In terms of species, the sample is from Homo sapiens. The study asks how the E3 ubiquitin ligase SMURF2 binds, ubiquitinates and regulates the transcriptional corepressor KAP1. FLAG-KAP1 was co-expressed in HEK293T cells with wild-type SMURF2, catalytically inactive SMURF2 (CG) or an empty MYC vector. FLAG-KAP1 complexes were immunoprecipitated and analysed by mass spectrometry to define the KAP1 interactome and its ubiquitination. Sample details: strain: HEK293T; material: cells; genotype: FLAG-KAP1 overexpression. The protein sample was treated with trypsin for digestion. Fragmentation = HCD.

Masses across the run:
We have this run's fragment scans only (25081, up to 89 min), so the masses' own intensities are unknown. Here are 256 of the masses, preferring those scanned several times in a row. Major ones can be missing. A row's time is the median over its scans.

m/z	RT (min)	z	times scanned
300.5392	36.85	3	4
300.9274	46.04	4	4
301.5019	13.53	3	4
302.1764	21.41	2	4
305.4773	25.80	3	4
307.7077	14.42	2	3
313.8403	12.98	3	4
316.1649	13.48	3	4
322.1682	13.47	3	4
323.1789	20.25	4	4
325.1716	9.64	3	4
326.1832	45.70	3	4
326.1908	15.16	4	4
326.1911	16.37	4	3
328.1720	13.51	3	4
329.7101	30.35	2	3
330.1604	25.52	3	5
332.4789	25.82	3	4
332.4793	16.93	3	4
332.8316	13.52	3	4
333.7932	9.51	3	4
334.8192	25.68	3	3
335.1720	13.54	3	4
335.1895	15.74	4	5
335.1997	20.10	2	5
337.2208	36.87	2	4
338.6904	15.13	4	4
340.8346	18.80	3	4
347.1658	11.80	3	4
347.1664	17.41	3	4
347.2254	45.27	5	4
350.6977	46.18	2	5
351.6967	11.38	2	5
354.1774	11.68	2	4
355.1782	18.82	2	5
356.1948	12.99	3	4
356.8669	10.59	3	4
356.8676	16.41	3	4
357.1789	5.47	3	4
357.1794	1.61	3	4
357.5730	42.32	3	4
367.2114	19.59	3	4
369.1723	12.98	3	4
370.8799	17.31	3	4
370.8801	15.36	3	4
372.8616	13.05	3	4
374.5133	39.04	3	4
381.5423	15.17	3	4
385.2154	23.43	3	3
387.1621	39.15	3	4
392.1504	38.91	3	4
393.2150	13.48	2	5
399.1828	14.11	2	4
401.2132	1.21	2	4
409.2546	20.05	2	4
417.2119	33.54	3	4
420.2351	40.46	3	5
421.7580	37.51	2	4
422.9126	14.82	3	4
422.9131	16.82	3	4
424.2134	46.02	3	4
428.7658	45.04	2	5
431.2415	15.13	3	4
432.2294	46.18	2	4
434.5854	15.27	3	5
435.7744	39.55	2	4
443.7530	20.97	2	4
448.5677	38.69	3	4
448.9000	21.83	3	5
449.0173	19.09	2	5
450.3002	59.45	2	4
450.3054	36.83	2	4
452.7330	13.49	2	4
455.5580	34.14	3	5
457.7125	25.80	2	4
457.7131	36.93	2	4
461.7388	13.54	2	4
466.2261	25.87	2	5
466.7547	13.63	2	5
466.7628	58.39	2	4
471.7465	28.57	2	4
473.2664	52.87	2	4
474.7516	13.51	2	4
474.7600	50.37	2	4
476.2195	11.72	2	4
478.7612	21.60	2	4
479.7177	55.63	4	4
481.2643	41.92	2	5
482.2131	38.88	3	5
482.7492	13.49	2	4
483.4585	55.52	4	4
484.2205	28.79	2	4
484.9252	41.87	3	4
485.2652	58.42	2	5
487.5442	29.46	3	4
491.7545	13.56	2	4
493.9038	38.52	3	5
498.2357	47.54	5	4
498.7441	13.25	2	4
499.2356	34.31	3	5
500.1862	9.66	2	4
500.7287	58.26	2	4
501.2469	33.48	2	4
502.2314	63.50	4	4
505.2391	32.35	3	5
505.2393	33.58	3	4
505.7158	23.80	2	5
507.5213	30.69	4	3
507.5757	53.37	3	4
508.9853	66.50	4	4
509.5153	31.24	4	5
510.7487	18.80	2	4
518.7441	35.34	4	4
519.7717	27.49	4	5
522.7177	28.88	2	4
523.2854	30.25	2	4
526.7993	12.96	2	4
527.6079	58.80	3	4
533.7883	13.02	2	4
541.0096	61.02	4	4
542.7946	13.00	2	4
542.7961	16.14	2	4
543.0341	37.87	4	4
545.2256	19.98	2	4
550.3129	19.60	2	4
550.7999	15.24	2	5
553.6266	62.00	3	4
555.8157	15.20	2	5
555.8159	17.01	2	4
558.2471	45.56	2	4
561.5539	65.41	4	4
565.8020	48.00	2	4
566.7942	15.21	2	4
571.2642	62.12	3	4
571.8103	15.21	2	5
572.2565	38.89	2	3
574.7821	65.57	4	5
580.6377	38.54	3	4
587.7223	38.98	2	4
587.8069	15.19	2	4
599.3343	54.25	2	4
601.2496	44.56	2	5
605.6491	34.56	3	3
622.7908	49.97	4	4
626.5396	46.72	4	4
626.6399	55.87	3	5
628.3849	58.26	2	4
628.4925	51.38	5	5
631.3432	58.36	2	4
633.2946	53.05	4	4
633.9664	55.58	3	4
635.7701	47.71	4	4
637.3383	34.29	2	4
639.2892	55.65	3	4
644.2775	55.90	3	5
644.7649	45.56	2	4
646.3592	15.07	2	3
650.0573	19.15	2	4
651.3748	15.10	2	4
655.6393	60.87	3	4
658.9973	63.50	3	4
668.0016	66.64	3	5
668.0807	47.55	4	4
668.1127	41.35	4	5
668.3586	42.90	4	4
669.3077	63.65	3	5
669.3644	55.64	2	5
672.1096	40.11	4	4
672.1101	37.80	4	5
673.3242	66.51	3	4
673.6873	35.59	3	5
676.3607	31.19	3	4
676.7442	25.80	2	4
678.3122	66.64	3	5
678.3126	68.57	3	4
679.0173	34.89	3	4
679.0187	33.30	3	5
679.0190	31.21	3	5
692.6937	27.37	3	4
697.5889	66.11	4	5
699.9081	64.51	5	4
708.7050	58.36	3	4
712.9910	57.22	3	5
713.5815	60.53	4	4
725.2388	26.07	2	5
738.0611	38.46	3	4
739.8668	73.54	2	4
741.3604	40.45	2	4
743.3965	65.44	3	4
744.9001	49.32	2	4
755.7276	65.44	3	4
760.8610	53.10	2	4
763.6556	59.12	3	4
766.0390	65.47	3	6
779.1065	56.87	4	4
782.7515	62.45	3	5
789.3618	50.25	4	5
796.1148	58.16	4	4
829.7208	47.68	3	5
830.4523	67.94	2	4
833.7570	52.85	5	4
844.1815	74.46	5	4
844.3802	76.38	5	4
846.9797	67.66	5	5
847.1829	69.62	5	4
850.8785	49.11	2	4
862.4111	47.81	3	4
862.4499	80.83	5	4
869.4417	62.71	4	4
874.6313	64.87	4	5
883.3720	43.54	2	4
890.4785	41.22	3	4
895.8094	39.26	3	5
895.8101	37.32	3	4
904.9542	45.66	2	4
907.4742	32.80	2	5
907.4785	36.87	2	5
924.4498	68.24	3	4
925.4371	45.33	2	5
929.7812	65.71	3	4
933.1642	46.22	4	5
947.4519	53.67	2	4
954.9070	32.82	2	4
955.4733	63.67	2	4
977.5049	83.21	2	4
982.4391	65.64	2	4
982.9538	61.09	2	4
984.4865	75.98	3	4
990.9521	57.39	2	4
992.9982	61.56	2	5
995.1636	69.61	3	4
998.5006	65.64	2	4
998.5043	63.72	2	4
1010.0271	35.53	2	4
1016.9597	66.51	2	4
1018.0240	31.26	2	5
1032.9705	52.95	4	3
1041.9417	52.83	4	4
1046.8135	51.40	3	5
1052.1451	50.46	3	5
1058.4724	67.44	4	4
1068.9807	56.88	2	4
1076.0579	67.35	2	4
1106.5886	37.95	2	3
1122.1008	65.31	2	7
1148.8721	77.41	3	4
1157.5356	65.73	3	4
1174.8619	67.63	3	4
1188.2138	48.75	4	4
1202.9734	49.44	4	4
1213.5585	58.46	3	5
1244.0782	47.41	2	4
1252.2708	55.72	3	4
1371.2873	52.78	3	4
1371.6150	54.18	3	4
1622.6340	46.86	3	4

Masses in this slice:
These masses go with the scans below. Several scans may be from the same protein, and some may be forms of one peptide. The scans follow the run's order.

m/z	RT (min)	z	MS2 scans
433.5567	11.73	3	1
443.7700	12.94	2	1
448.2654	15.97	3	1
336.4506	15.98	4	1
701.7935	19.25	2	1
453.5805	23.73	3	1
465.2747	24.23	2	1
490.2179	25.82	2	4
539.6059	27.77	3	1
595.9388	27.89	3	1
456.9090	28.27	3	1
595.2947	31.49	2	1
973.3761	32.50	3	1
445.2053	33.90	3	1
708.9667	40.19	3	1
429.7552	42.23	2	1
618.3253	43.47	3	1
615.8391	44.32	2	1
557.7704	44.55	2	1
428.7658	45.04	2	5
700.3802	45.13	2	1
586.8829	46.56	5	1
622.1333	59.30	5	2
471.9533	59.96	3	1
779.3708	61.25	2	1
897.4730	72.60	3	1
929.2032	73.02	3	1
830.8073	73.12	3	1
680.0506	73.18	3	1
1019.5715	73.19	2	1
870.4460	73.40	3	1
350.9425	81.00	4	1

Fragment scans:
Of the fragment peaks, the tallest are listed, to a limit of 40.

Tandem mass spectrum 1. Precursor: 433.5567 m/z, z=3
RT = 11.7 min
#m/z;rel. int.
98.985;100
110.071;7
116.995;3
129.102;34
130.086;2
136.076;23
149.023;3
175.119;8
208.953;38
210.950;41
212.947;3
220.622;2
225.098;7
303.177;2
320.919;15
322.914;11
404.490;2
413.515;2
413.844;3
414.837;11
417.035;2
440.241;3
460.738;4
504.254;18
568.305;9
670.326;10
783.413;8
Peak labels: y1 = 175.119, y2 = 303.177, y3 = 440.241, y3^2 = 220.622, y5 = 670.326, y6 = 783.413, y7^2 = 460.738, y8^2 = 504.254, y9^2 = 568.305, H immonium = 110.071, Y immonium = 136.076
Possible identities:
1) YKSHLTEHQR (0.99)

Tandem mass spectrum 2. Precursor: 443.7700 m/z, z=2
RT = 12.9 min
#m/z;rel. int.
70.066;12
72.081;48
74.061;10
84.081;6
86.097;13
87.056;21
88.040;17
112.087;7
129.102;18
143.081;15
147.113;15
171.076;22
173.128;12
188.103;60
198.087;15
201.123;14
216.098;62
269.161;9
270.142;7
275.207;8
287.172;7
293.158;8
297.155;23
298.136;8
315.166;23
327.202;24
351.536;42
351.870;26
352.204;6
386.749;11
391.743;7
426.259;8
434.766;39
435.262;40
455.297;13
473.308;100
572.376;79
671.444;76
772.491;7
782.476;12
Peak labels: y1 = 147.113, y2 = 275.207, y4 = 473.308, y5 = 572.376, y6 = 671.444, y7 = 772.491, y7^2 = 386.749, b2 = 216.098, b3 = 315.166, y1-H2O = 129.102, y4-H2O = 455.297, b2-H2O = 198.087, b3-H2O = 297.155, b3-NH3 = 298.136, a1 = 87.056, a2 = 188.103, a3 = 287.172, precursor-H2O^2 = 434.766, precursor-NH3^2 = 435.262, int. TV-CO = 173.128, int. TV = 201.123, int. PTK = 327.202, P immonium = 70.066, V immonium = 72.081, T immonium = 74.061, K-NH3 immonium = 84.081
Possible identities:
1) NTVVPTKK (0.99)

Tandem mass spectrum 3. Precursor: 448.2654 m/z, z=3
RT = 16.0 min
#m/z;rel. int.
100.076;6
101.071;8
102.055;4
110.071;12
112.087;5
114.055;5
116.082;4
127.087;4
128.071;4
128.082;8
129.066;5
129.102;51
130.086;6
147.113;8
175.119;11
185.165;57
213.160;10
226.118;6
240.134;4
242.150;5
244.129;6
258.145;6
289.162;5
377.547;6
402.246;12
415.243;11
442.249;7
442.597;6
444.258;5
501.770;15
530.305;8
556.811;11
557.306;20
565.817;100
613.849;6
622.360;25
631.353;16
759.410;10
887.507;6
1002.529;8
Peak labels: y1 = 175.119, y2 = 289.162, y3 = 402.246, y4 = 530.305, y5 = 631.353, y6 = 759.410, y7 = 887.507, y7^2 = 444.258, y8 = 1002.529, y8^2 = 501.770, y9^2 = 565.817, y9^3 = 377.547, y10^2 = 622.360, y10^3 = 415.243, b2 = 213.160, y9-H2O^2 = 556.811, y9-NH3^2 = 557.306, y10-NH3^2 = 613.849, a2 = 185.165, int. QL = 242.150, int. KD = 244.129, Q immonium = 101.071, R-NH3 immonium = 112.087
Possible identities:
1) VIKDKQTQLNR (0.99)

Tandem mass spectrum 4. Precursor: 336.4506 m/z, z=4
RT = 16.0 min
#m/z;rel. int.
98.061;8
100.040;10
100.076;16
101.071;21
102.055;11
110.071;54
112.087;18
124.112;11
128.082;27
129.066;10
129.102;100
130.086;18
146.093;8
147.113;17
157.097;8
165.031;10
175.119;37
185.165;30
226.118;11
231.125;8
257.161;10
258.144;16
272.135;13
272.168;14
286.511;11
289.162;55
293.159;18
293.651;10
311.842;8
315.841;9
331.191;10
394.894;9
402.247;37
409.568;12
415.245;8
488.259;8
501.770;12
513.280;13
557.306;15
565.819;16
Same neutral mass as scan 3, at another charge and at about the same time. Shared peaks include scan 3's y1, y2, y3, y8^2, y9^2 and y10^3.
Peak labels: y1 = 175.119, y2 = 289.162, y3 = 402.247, y8^2 = 501.770, y9^2 = 565.819, y10^3 = 415.245, y2-NH3 = 272.135, y4-NH3 = 513.280, y9-NH3^2 = 557.306, a2 = 185.165, Q immonium = 101.071, R-NH3 immonium = 112.087
Possible identities:
1) VIKDKQTQLNR (0.99)

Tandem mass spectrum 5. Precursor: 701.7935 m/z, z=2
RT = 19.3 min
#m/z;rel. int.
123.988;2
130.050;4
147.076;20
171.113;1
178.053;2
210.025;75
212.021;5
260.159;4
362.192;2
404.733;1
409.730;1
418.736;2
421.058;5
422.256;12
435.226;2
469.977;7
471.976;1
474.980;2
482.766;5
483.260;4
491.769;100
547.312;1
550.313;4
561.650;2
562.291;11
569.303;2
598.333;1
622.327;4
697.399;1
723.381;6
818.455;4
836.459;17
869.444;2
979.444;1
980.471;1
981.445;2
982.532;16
Peak labels: nothing assigned
Possible identities: not identified

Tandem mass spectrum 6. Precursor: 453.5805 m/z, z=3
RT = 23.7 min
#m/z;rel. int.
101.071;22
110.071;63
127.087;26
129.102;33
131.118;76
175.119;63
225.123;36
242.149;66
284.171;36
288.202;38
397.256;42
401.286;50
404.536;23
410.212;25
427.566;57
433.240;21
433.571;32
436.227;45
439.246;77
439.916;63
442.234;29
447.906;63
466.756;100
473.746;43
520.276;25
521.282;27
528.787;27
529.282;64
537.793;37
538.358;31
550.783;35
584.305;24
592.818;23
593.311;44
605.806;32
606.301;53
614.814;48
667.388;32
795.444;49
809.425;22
Peak labels: nothing assigned
Possible identities: none found

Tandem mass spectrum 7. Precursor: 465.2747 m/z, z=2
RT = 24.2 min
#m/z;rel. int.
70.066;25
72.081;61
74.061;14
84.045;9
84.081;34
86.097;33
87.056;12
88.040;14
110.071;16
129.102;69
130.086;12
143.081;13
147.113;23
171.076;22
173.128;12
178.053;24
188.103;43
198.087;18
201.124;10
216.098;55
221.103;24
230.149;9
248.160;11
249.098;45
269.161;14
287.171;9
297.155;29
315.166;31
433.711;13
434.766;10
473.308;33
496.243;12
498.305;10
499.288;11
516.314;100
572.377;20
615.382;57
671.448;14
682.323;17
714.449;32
Relative to scan 2, this peptide measures about 43.01 Da heavier. Recurring here: scan 2's b2, b3 and y1. Moved by the same mass: scan 2's y4 to 516.314, y5 to 615.382, y6 to 714.449.
Peak labels: y1 = 147.113, y4 = 516.314, y5 = 615.382, y6 = 714.449, b2 = 216.098, b3 = 315.166, y1-H2O = 129.102, y1-NH3 = 130.086, y4-H2O = 498.305, y4-NH3 = 499.288, b2-H2O = 198.087, b3-H2O = 297.155, a1 = 87.056, a2 = 188.103, a3 = 287.171, int. TV-CO = 173.128, int. TV = 201.124, P immonium = 70.066, V immonium = 72.081, T immonium = 74.061, K-NH3 immonium = 84.081
Possible identities:
1) NTVVPTK[+43.0058]K (0.85)

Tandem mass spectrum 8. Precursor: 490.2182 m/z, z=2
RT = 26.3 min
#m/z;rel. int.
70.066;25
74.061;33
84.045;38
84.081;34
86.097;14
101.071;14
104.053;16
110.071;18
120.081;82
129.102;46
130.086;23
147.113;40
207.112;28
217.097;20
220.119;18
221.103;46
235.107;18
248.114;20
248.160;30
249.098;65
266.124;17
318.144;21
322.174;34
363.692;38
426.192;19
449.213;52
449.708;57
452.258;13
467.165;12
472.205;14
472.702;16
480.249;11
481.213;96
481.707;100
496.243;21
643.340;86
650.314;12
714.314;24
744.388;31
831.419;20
Peak labels: nothing assigned
Possible identities: unassigned

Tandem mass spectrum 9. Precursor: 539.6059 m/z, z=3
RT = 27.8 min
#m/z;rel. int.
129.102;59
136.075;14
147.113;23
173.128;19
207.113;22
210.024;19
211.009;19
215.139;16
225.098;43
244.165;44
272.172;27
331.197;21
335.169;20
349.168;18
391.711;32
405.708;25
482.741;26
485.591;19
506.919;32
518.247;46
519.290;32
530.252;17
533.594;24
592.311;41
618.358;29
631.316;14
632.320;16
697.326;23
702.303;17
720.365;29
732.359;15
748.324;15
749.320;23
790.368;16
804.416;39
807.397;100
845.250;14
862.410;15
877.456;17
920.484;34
Peak labels: y1 = 147.113, y2 = 244.165, y3 = 331.197, y5 = 592.311, y6 = 720.365, y7 = 807.397, y8 = 920.484, b2 = 225.098, b6 = 697.326, b6^2 = 349.168, b7^2 = 405.708, y1-H2O = 129.102, y7-NH3 = 790.368
Possible identities:
1) SHKNTELSQNFSPK (0.99)

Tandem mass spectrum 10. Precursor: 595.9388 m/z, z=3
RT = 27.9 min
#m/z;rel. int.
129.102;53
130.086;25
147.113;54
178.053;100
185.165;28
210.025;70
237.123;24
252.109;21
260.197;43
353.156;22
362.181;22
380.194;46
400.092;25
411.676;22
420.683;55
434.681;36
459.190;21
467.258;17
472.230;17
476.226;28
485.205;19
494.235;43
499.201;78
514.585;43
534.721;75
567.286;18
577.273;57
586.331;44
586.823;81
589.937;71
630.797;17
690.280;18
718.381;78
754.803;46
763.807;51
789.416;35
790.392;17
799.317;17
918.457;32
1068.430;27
Peak labels: y1 = 147.113, y2 = 260.197, y6 = 718.381, y7 = 789.416, y8 = 918.457, y13^3 = 514.585, b7^2 = 434.681, b8^2 = 499.201, b9 = 1068.430, b9^2 = 534.721, b13^2 = 763.807, y1-H2O = 129.102, y1-NH3 = 130.086, b12-H2O^2 = 690.280, b13-H2O^2 = 754.803, precursor-H2O^3 = 589.937, int. PMTE = 459.190
Possible identities:
1) EDERNSHEAPMTEIK (0.90)

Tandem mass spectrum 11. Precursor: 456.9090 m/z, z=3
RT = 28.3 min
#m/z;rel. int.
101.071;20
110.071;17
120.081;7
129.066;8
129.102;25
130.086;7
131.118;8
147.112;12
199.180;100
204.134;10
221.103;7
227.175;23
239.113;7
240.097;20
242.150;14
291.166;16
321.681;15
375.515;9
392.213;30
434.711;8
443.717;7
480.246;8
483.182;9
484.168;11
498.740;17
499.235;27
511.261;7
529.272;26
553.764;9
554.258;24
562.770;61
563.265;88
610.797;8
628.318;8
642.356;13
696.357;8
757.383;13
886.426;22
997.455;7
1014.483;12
Peak labels: y1 = 147.112, y2 = 204.134, y3 = 291.166, y4 = 392.213, y5 = 529.272, y6 = 642.356, y6^2 = 321.681, y7 = 757.383, y8 = 886.426, y8^2 = 443.717, y9 = 1014.483, y11^2 = 628.318, b2 = 227.175, y1-H2O = 129.102, y1-NH3 = 130.086, y5-H2O = 511.261, y8-H2O^2 = 434.711, y9-NH3 = 997.455, y9-H2O^2 = 498.740, y9-NH3^2 = 499.235, y10-H2O^2 = 562.770, y10-NH3^2 = 563.265, b8-H2O^2 = 480.246, a2 = 199.180, int. HT-H2O = 221.103, int. HT = 239.113, int. LQ = 242.150, Q immonium = 101.071, H immonium = 110.071
Possible identities:
1) LLQQEDIHTSGK (0.99)

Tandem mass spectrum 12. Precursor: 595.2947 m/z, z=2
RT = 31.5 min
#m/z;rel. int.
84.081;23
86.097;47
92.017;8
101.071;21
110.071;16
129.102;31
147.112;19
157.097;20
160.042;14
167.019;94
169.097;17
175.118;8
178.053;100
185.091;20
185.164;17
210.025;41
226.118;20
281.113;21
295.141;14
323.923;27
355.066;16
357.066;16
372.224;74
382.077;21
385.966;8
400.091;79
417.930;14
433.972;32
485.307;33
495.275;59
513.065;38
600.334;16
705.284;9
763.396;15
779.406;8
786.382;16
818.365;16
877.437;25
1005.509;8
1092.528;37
Peak labels: y1 = 147.112, y3 = 372.224, y4 = 485.307, y5 = 600.334, y6 = 763.396, y7 = 877.437, y9 = 1092.528, b2 = 185.091, b6 = 705.284, b7 = 818.365, y1-H2O = 129.102, b3-H2O = 295.141, a2 = 157.097, K-NH3 immonium = 84.081, L/I immonium = 86.097, Q immonium = 101.071
Possible identities:
1) PSQNYDLPQK (0.99)

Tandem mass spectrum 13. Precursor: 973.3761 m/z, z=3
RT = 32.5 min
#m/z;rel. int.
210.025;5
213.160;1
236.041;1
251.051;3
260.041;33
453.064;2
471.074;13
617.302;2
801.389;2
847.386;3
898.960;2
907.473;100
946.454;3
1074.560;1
Peak labels: nothing assigned
Possible identities: no reliable match

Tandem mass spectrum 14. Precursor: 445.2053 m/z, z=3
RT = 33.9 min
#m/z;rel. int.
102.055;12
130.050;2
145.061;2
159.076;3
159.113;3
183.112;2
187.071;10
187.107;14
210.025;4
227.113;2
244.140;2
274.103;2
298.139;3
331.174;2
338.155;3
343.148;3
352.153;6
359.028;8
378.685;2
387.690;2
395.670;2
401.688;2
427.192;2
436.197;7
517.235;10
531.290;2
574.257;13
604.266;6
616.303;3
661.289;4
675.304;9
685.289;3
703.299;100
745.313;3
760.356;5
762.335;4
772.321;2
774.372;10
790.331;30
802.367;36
Peak labels: nothing assigned
Possible identities: unidentified

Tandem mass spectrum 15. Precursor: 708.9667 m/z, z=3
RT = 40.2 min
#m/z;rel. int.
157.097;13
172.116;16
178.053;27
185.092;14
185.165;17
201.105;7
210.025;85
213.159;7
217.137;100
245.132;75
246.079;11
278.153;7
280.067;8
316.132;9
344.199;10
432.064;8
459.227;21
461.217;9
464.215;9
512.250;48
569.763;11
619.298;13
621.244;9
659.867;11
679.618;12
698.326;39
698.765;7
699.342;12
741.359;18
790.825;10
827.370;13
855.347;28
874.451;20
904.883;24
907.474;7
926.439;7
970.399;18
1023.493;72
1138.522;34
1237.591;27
Peak labels: y4 = 461.217, y5 = 621.244, y11^2 = 698.765, y13^2 = 790.825, y14^2 = 855.347, y15^2 = 904.883, y16^2 = 970.399, y17^3 = 679.618, b2 = 185.092, b3 = 316.132, a2 = 157.097
Possible identities:
1) SPMVEALC[+57.0215]ENKEDC[+57.0215]PC[+57.0215]GK via the M+1 peak (0.90)

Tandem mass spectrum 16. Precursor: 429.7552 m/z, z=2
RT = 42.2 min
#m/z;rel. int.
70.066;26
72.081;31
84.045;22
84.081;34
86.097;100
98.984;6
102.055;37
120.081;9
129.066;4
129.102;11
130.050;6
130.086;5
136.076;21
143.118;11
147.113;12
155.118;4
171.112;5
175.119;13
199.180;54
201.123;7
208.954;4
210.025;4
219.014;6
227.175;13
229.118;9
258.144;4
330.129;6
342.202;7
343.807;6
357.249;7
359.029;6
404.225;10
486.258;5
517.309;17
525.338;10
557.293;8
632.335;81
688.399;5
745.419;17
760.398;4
Peak labels: y1 = 175.119, y3 = 404.225, y4 = 517.309, y5 = 632.335, y6 = 745.419, b2 = 227.175, b3 = 342.202, a2 = 199.180, int. LD-CO = 201.123, int. LD = 229.118, Q-NH3 immonium = 84.045, L/I immonium = 86.097
Possible identities:
1) LLDLTQR (0.99)

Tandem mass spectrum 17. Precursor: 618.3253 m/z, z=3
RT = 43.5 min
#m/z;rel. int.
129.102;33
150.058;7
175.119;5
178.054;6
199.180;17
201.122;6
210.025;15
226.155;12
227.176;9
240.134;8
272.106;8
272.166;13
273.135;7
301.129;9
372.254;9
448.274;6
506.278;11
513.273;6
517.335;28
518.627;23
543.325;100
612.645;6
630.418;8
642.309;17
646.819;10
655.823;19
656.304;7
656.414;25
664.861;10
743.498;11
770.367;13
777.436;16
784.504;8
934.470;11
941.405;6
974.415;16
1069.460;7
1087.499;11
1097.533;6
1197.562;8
Peak labels: y1 = 175.119, y5 = 543.325, y5^2 = 272.166, y6 = 656.414, y7 = 784.504, y12^2 = 664.861, y14^2 = 777.436, y14^3 = 518.627, b9 = 941.405, b10 = 1069.460, b11 = 1197.562, b12^2 = 655.823, y8-NH3^2 = 448.274, b12-H2O^2 = 646.819, a3 = 272.106, precursor-NH3^3 = 612.645, int. PK = 226.155, int. PKSEAE = 642.309
Possible identities:
1) C[+39.9949]GVPKSEAEQKLPLGTR (0.40)

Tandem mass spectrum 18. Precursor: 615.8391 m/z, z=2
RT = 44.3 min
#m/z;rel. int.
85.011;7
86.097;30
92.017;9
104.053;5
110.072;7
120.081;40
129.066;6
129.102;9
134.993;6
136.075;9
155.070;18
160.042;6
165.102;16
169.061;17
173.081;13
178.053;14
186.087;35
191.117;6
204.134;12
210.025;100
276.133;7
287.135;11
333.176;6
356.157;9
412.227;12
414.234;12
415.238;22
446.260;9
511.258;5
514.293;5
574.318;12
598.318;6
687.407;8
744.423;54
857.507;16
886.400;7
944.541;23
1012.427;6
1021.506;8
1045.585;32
Peak labels: y2 = 204.134, y3 = 333.176, y4 = 446.260, y5 = 574.318, y6 = 687.407, y7 = 744.423, y8 = 857.507, y9 = 944.541, y10 = 1045.585, b2 = 186.087, b3 = 287.135, y1-H2O = 129.102, y10-H2O^2 = 514.293, b2-NH3 = 169.061, b4-H2O = 356.157, L/I immonium = 86.097
Possible identities:
1) GQTSIGIQLEGK (0.99)

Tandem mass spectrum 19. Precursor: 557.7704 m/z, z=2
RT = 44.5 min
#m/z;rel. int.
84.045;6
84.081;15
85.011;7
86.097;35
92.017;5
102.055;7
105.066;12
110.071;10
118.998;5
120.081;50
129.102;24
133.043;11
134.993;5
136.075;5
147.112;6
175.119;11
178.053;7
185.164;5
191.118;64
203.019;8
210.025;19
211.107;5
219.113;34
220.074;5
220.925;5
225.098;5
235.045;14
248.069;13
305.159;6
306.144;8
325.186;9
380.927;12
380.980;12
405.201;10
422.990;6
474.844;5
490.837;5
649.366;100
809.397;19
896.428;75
Peak labels: y1 = 175.119, y5 = 649.366, y5^2 = 325.186, y6 = 809.397, y6^2 = 405.201, y7 = 896.428, b2 = 219.113, b3 = 306.144, a2 = 191.118, int. SC[+57.0215]-CO = 220.074, int. SC[+57.0215] = 248.069, L/I immonium = 86.097, F immonium = 120.081, C(cam) immonium = 133.043, Y immonium = 136.075
Possible identities:
1) AFSC[+57.0215]PTYLR (0.98)

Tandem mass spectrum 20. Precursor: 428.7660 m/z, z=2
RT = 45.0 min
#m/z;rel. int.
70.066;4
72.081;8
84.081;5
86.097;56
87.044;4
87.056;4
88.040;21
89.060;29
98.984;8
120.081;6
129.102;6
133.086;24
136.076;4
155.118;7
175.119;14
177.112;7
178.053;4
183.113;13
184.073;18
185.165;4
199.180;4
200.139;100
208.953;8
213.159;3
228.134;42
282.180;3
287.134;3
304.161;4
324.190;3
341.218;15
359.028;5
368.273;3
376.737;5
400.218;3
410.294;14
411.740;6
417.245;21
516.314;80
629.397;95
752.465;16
Peak labels: nothing assigned
Possible identities: unidentified

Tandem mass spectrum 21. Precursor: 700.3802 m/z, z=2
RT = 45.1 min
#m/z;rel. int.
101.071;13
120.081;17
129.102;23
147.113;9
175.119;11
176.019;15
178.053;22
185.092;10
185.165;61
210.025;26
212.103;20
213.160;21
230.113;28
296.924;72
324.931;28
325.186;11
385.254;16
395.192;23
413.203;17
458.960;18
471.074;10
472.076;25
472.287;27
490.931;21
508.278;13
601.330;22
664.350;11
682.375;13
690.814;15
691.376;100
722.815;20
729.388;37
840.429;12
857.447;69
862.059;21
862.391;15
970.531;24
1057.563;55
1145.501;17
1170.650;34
Peak labels: y1 = 175.119, y3 = 385.254, y4 = 472.287, y5 = 601.330, y6 = 729.388, y7 = 857.447, y8 = 970.531, y9 = 1057.563, y10 = 1170.650, b2 = 230.113, b2-H2O = 212.103, b3-H2O = 325.186, b4-NH3 = 413.203, a1 = 101.071, precursor-H2O^2 = 691.376, int. SP = 185.092
Possible identities:
1) QTLSIQQESPLR (0.99)

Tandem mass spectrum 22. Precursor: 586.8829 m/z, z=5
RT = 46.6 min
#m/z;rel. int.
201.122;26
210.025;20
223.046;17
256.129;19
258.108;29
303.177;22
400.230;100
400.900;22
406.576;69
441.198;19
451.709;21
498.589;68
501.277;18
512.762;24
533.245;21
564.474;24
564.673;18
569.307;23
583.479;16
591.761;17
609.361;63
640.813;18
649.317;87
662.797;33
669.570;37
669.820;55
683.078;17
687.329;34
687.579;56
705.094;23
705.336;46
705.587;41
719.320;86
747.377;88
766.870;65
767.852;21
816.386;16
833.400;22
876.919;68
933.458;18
Peak labels: y3 = 303.177, y4 = 400.230, y5 = 501.277, y9^2 = 512.762, y10^2 = 569.307, y11^2 = 649.317, y13^2 = 747.377, y13^3 = 498.589, y15^2 = 833.400, y16^2 = 876.919, y17^2 = 933.458, y22^3 = 816.386, b3 = 256.129, b9^2 = 451.709, b10^2 = 533.245, b14^2 = 719.320, b15^2 = 767.852, y11-NH3^2 = 640.813, precursor-NH3^5 = 583.479, int. LS = 201.122, int. AAD = 258.108
Possible identities:
1) [+42.0106]-AAADLSHGHYLSGDPVC[+57.0215]LHEEKTPAGR (0.99)

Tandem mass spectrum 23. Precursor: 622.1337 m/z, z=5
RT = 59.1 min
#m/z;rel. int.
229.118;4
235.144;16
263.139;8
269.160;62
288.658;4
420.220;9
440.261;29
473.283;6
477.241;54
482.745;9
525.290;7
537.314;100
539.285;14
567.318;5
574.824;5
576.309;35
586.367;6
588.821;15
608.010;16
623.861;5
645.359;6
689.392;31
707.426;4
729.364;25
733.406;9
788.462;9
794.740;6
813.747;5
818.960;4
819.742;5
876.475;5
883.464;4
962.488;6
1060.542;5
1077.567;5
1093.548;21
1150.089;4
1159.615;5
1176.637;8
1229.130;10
Peak labels: y4 = 440.261, y5 = 537.314, y5^2 = 269.160, y7 = 707.426, b2 = 263.139, b15^2 = 883.464, b19^2 = 1093.548, b19^3 = 729.364, b20^2 = 1150.089, b22^2 = 1229.130, a2 = 235.144, int. DL = 229.118
Possible identities:
1) VYEGERPLTKDNHLLGTFDLTGIPPAPR (0.90)

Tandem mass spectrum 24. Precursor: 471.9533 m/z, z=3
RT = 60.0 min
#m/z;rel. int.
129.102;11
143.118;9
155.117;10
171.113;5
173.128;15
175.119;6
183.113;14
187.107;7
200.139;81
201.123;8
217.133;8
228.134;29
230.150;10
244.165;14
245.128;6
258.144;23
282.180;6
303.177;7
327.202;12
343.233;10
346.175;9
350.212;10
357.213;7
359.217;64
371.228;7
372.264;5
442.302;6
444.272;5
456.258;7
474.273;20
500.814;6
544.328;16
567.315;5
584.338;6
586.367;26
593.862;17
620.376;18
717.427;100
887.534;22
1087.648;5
Peak labels: y2 = 244.165, y3 = 372.264, y5 = 620.376, y6 = 717.427, y6^2 = 359.217, y8 = 887.534, y8^2 = 444.272, y9^2 = 500.814, y10 = 1087.648, y10^2 = 544.328, y11^2 = 593.862, b2 = 228.134, b3 = 327.202, b6 = 584.338, y1-H2O = 129.102, y6-H2O^2 = 350.212, b6-NH3 = 567.315, a2 = 200.139, int. LG-CO = 143.118, int. LG = 171.113, int. SL-CO = 173.128, int. SL-H2O = 183.113, int. VS = 187.107, int. SL = 201.123, int. PF-CO = 217.133, int. TK = 230.150, int. PF = 245.128, int. SLG = 258.144, int. PFT = 346.175, int. VSLG = 357.213, int. SLGL = 371.228, int. PFTK = 474.273
Possible identities:
1) NLVSLGLPFTKPK (0.99)

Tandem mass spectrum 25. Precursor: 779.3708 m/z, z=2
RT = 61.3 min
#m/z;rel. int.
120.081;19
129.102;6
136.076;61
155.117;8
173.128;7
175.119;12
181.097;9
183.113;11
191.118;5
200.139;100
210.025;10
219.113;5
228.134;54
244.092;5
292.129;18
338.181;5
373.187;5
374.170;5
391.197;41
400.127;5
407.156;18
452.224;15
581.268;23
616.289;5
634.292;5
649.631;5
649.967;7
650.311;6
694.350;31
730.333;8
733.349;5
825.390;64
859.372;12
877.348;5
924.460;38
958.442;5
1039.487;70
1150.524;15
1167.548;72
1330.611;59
Peak labels: y1 = 175.119, y2 = 338.181, y3 = 452.224, y4 = 581.268, y5 = 694.350, y6 = 825.390, y7 = 924.460, y8 = 1039.487, y9 = 1167.548, y10 = 1330.611, b2 = 228.134, b3 = 391.197, b6 = 733.349, y9-NH3 = 1150.524, b3-H2O = 373.187, b3-NH3 = 374.170, a2 = 200.139, int. QD = 244.092, int. YQ = 292.129, int. YQD = 407.156, Y immonium = 136.076
Possible identities:
1) NLYQDVMLENYR (0.99)

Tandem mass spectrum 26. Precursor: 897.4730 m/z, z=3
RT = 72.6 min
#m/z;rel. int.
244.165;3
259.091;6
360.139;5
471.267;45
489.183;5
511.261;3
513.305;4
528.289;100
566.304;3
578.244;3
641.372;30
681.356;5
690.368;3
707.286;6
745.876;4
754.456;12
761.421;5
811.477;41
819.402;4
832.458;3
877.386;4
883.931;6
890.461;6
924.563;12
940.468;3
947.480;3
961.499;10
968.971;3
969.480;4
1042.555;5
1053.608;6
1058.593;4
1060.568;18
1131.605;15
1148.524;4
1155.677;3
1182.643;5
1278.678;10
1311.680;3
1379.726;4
Peak labels: y4 = 471.267, y5 = 528.289, y6 = 641.372, y7 = 754.456, y8 = 811.477, y9 = 924.563, y10 = 1053.608, y11 = 1182.643, y12 = 1311.680, b8 = 890.461, b9 = 961.499, b10 = 1060.568, b11 = 1131.605, b11^2 = 566.304, b12 = 1278.678, b13 = 1379.726, b13^2 = 690.368, b15^2 = 819.402, b16^2 = 883.931, b17^2 = 940.468, b18^2 = 968.971, y5-NH3 = 511.261, b10-H2O = 1042.555, b13-H2O^2 = 681.356, b14-H2O^2 = 745.876, int. EE = 259.091, int. TEE = 360.139, int. TEEE = 489.183, b18^2 13C = 969.480
Possible identities:
1) EAVTFKDVAVAFTEEELGLLGPAQR (0.99)

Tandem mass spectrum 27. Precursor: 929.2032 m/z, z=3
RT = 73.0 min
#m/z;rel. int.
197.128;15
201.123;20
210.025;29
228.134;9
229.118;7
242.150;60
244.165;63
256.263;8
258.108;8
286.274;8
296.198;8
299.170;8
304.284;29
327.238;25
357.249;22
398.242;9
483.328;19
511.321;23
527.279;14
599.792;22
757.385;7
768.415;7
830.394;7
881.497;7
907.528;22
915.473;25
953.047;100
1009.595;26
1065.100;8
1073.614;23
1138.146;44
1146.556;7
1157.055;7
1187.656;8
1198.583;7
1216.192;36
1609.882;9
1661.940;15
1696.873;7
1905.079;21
Peak labels: y2 = 244.165, y3 = 357.249, y8 = 907.528, y14 = 1609.882, y17 = 1905.079, y17^2 = 953.047, y18^2 = 1009.595, y19^2 = 1073.614, y20^2 = 1138.146, y21^2 = 1187.656, y22^2 = 1216.192, b3 = 242.150, b6 = 511.321, b8 = 768.415, b9 = 881.497, y19-NH3^2 = 1065.100, a6 = 483.328, int. PV = 197.128, int. VE-CO = 201.123, int. GLG = 228.134, int. VE = 229.118, int. EQ = 258.108, int. PVV = 296.198
Possible identities:
1) ALGLGVEQLPVVFEDVVLHQATILPK (0.90)

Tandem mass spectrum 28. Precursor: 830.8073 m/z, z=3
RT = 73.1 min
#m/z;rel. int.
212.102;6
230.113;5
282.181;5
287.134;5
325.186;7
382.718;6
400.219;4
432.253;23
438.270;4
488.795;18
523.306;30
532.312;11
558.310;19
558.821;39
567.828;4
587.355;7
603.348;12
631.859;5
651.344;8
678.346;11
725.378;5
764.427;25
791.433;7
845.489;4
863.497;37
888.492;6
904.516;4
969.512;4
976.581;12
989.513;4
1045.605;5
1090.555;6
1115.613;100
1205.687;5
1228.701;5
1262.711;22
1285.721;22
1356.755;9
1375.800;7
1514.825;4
Peak labels: y6 = 678.346, y7 = 791.433, y8 = 904.516, y10 = 1115.613, y10^2 = 558.310, y11 = 1228.701, y12 = 1285.721, y13 = 1356.755, y15 = 1514.825, b6 = 651.344, b7 = 764.427, b7^2 = 382.718, b8 = 863.497, b8^2 = 432.253, b9 = 976.581, b9^2 = 488.795, b10^2 = 532.312, b11^2 = 567.828, b12 = 1205.687, b12^2 = 603.348, b13 = 1262.711, b13^2 = 631.859, b14 = 1375.800, b8-H2O = 845.489, b10-H2O = 1045.605, b10-H2O^2 = 523.306, b11-H2O^2 = 558.821, int. PN = 212.102, int. SAA = 230.113, int. SAAG = 287.134, int. IPN = 325.186, int. IPNL = 438.270
Possible identities:
1) HTILADIVISAAGIPNLITADMIK (0.99)

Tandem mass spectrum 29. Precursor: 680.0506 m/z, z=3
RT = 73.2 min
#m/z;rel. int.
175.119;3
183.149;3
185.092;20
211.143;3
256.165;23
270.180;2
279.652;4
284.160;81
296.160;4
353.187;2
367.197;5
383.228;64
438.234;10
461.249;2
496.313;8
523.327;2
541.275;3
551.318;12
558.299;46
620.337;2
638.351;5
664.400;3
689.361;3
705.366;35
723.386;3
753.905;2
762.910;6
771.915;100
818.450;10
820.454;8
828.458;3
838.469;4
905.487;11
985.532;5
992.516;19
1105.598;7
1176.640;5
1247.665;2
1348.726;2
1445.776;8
Peak labels: y1 = 175.119, y4 = 461.249, y5 = 558.299, y5^2 = 279.652, y6 = 705.366, y6^2 = 353.187, y7 = 818.450, y8 = 905.487, y9 = 992.516, y10 = 1105.598, y11 = 1176.640, y12 = 1247.665, y13 = 1348.726, y14 = 1445.776, y14^2 = 723.386, y15^2 = 771.915, y16^2 = 828.458, b2 = 185.092, b3 = 284.160, b4 = 383.228, b5 = 496.313, y5-NH3 = 541.275, y15-H2O^2 = 762.910, a3 = 256.165, int. LP-CO = 183.149, int. LP = 211.143, int. AVV = 270.180, int. PPT = 296.160, int. PPTA = 367.197, int. PPTAA = 438.234, int. PPTAAL = 551.318
Possible identities:
1) [+42.0106]-AAVVLPPTAALSSLFPASQR (0.99)

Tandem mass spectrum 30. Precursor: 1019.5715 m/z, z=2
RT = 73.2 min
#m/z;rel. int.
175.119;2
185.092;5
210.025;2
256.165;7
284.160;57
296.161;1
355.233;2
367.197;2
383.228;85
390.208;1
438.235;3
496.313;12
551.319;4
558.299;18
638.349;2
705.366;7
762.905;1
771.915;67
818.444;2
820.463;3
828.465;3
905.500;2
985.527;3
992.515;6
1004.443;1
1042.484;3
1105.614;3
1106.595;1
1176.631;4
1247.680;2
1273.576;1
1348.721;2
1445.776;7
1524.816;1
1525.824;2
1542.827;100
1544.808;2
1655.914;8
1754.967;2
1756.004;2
The same neutral mass as scan 29, at another charge and at about the same time. Shared peaks include that scan's y7, y9, y11, y12, y13, y14, y15^2 and y16^2.
Peak labels: y1 = 175.119, y3 = 390.208, y5 = 558.299, y6 = 705.366, y7 = 818.444, y9 = 992.515, y11 = 1176.631, y12 = 1247.680, y13 = 1348.721, y14 = 1445.776, y15 = 1542.827, y15^2 = 771.915, y16 = 1655.914, y16^2 = 828.465, y17 = 1754.967, b2 = 185.092, b3 = 284.160, b4 = 383.228, b5 = 496.313, y15-H2O = 1524.816, y15-H2O^2 = 762.905, a3 = 256.165, a4 = 355.233, int. PPT = 296.161, int. PPTA = 367.197, int. PPTAA = 438.235, int. PPTAAL = 551.319, y15-H2O 13C = 1525.824
Possible identities:
1) [+42.0106]-AAVVLPPTAALSSLFPASQR (0.99)

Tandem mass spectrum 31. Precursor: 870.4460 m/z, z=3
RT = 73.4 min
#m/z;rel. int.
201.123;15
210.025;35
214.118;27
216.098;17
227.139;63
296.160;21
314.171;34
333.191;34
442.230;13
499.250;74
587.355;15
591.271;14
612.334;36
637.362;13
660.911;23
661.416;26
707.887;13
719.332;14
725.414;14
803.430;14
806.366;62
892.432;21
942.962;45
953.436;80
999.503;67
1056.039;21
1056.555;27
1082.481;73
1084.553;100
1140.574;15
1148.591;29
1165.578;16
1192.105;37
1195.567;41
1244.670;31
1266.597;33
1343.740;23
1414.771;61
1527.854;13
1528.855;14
Peak labels: y2 = 333.191, y4 = 591.271, y5 = 719.332, y6 = 806.366, y7 = 953.436, y8 = 1082.481, y9 = 1195.567, y10 = 1266.597, y14^2 = 892.432, y15^2 = 942.962, y16^2 = 999.503, y17^2 = 1056.039, y18^2 = 1084.553, y19^2 = 1148.591, y20^2 = 1192.105, b2 = 227.139, b3 = 314.171, b4 = 442.230, b5 = 499.250, b6 = 612.334, b7 = 725.414, b11 = 1244.670, b12 = 1343.740, b13 = 1414.771, b13^2 = 707.887, b14 = 1527.854, b3-H2O = 296.160, int. LS = 201.123, int. SQ = 216.098, b14 13C = 1528.855
Possible identities:
1) [+42.0106]-ALSQGLLTFRDVAIEFSQEEWK (0.99)

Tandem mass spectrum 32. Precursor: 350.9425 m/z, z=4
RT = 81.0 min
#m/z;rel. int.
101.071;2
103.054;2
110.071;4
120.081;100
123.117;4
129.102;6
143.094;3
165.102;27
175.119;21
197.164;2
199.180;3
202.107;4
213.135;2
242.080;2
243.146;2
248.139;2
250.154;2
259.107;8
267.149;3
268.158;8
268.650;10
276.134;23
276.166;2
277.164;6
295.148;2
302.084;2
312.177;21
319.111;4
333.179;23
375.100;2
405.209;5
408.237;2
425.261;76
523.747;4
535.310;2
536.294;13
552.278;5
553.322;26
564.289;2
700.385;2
Peak labels: nothing assigned
Possible identities: none found

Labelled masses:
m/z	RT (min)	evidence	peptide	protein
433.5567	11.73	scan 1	YKSHLTEHQR	ZNF776
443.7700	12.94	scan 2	NTVVPTKK	HSPA5
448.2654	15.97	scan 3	VIKDKQTQLNR	RBM10
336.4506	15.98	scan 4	VIKDKQTQLNR	RBM10
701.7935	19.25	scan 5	unknown	-
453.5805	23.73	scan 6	unknown	-
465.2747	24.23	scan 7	NTVVPTK[+43.0058]K	HSPA5
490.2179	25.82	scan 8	unknown	-
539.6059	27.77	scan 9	SHKNTELSQNFSPK	ZNF354A
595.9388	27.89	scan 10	EDERNSHEAPMTEIK	ZNF845 (or a close relative)
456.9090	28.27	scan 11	LLQQEDIHTSGK	ZNF776
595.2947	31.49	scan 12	PSQNYDLPQK	ZNF227
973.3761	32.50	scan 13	unknown	-
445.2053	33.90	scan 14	unknown	-
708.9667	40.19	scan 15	SPMVEALC[+57.0215]ENKEDC[+57.0215]PC[+57.0215]GK via the M+1 peak	ZNF490
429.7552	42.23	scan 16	LLDLTQR	ZNF227 (or a close relative)
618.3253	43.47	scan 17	C[+39.9949]GVPKSEAEQKLPLGTR (only a guess)	RBM10, if the peptide is right
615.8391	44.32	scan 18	GQTSIGIQLEGK	ZNF426
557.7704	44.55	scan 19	AFSC[+57.0215]PTYLR	ZNF490
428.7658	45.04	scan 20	unknown	-
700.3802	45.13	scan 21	QTLSIQQESPLR	ZNF776
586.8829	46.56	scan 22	[+42.0106]-AAADLSHGHYLSGDPVC[+57.0215]LHEEKTPAGR	ZNF426
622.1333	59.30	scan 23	VYEGERPLTKDNHLLGTFDLTGIPPAPR	HSPA5
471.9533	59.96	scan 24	NLVSLGLPFTKPK	ZNF354A
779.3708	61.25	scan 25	NLYQDVMLENYR	ZNF267
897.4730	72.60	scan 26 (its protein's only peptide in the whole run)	EAVTFKDVAVAFTEEELGLLGPAQR	ZNF226 (rests on one peptide)
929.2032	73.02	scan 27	ALGLGVEQLPVVFEDVVLHQATILPK	FASN
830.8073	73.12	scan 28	HTILADIVISAAGIPNLITADMIK	MTHFD2
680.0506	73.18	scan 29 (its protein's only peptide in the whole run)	[+42.0106]-AAVVLPPTAALSSLFPASQR	ZNF557 (rests on one peptide)
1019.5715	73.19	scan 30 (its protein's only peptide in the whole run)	[+42.0106]-AAVVLPPTAALSSLFPASQR	ZNF557 (rests on one peptide)
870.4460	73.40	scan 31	[+42.0106]-ALSQGLLTFRDVAIEFSQEEWK	ZNF845 (or a close relative)
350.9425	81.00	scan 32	unknown	-

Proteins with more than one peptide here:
- Scans 1, 11 and 21: 3 peptides of Zinc finger protein 776 (ZNF776, Q68DI1). These scans cover residues 67-78, 179-190 and 415-424 of its 518 residues.
- Scans 2, 7 and 23: 2 peptides of Endoplasmic reticulum chaperone BiP (HSPA5, P11021). These scans cover residues 440-447 and 465-492 of its 654 residues.
- Scans 9 and 24: 2 peptides of Zinc finger protein 354A (ZNF354A, O60765). These scans cover residues 49-61 and 158-171 of its 605 residues.
- Scans 10 and 31: 2 peptides of Zinc finger protein 845 (ZNF845, Q96IR2). These scans cover residues 2-23 and 103-117 of its 970 residues. Each could also come from a close relative.
- Scans 12 and 16: 2 peptides of Zinc finger protein 227 (ZNF227, Q86WZ6). These scans cover residues 2-11 and 39-45 of its 799 residues. 1 of the peptides could also come from a close relative.
- Scans 15 and 19: 2 peptides of Zinc finger protein 490 (ZNF490, Q9ULM2). These scans cover residues 118-135 and 314-322 of its 529 residues.
- Scans 18 and 22: 2 peptides of Zinc finger protein 426 (ZNF426, Q9BUY5). These scans cover residues 2-28 and 128-139 of its 554 residues.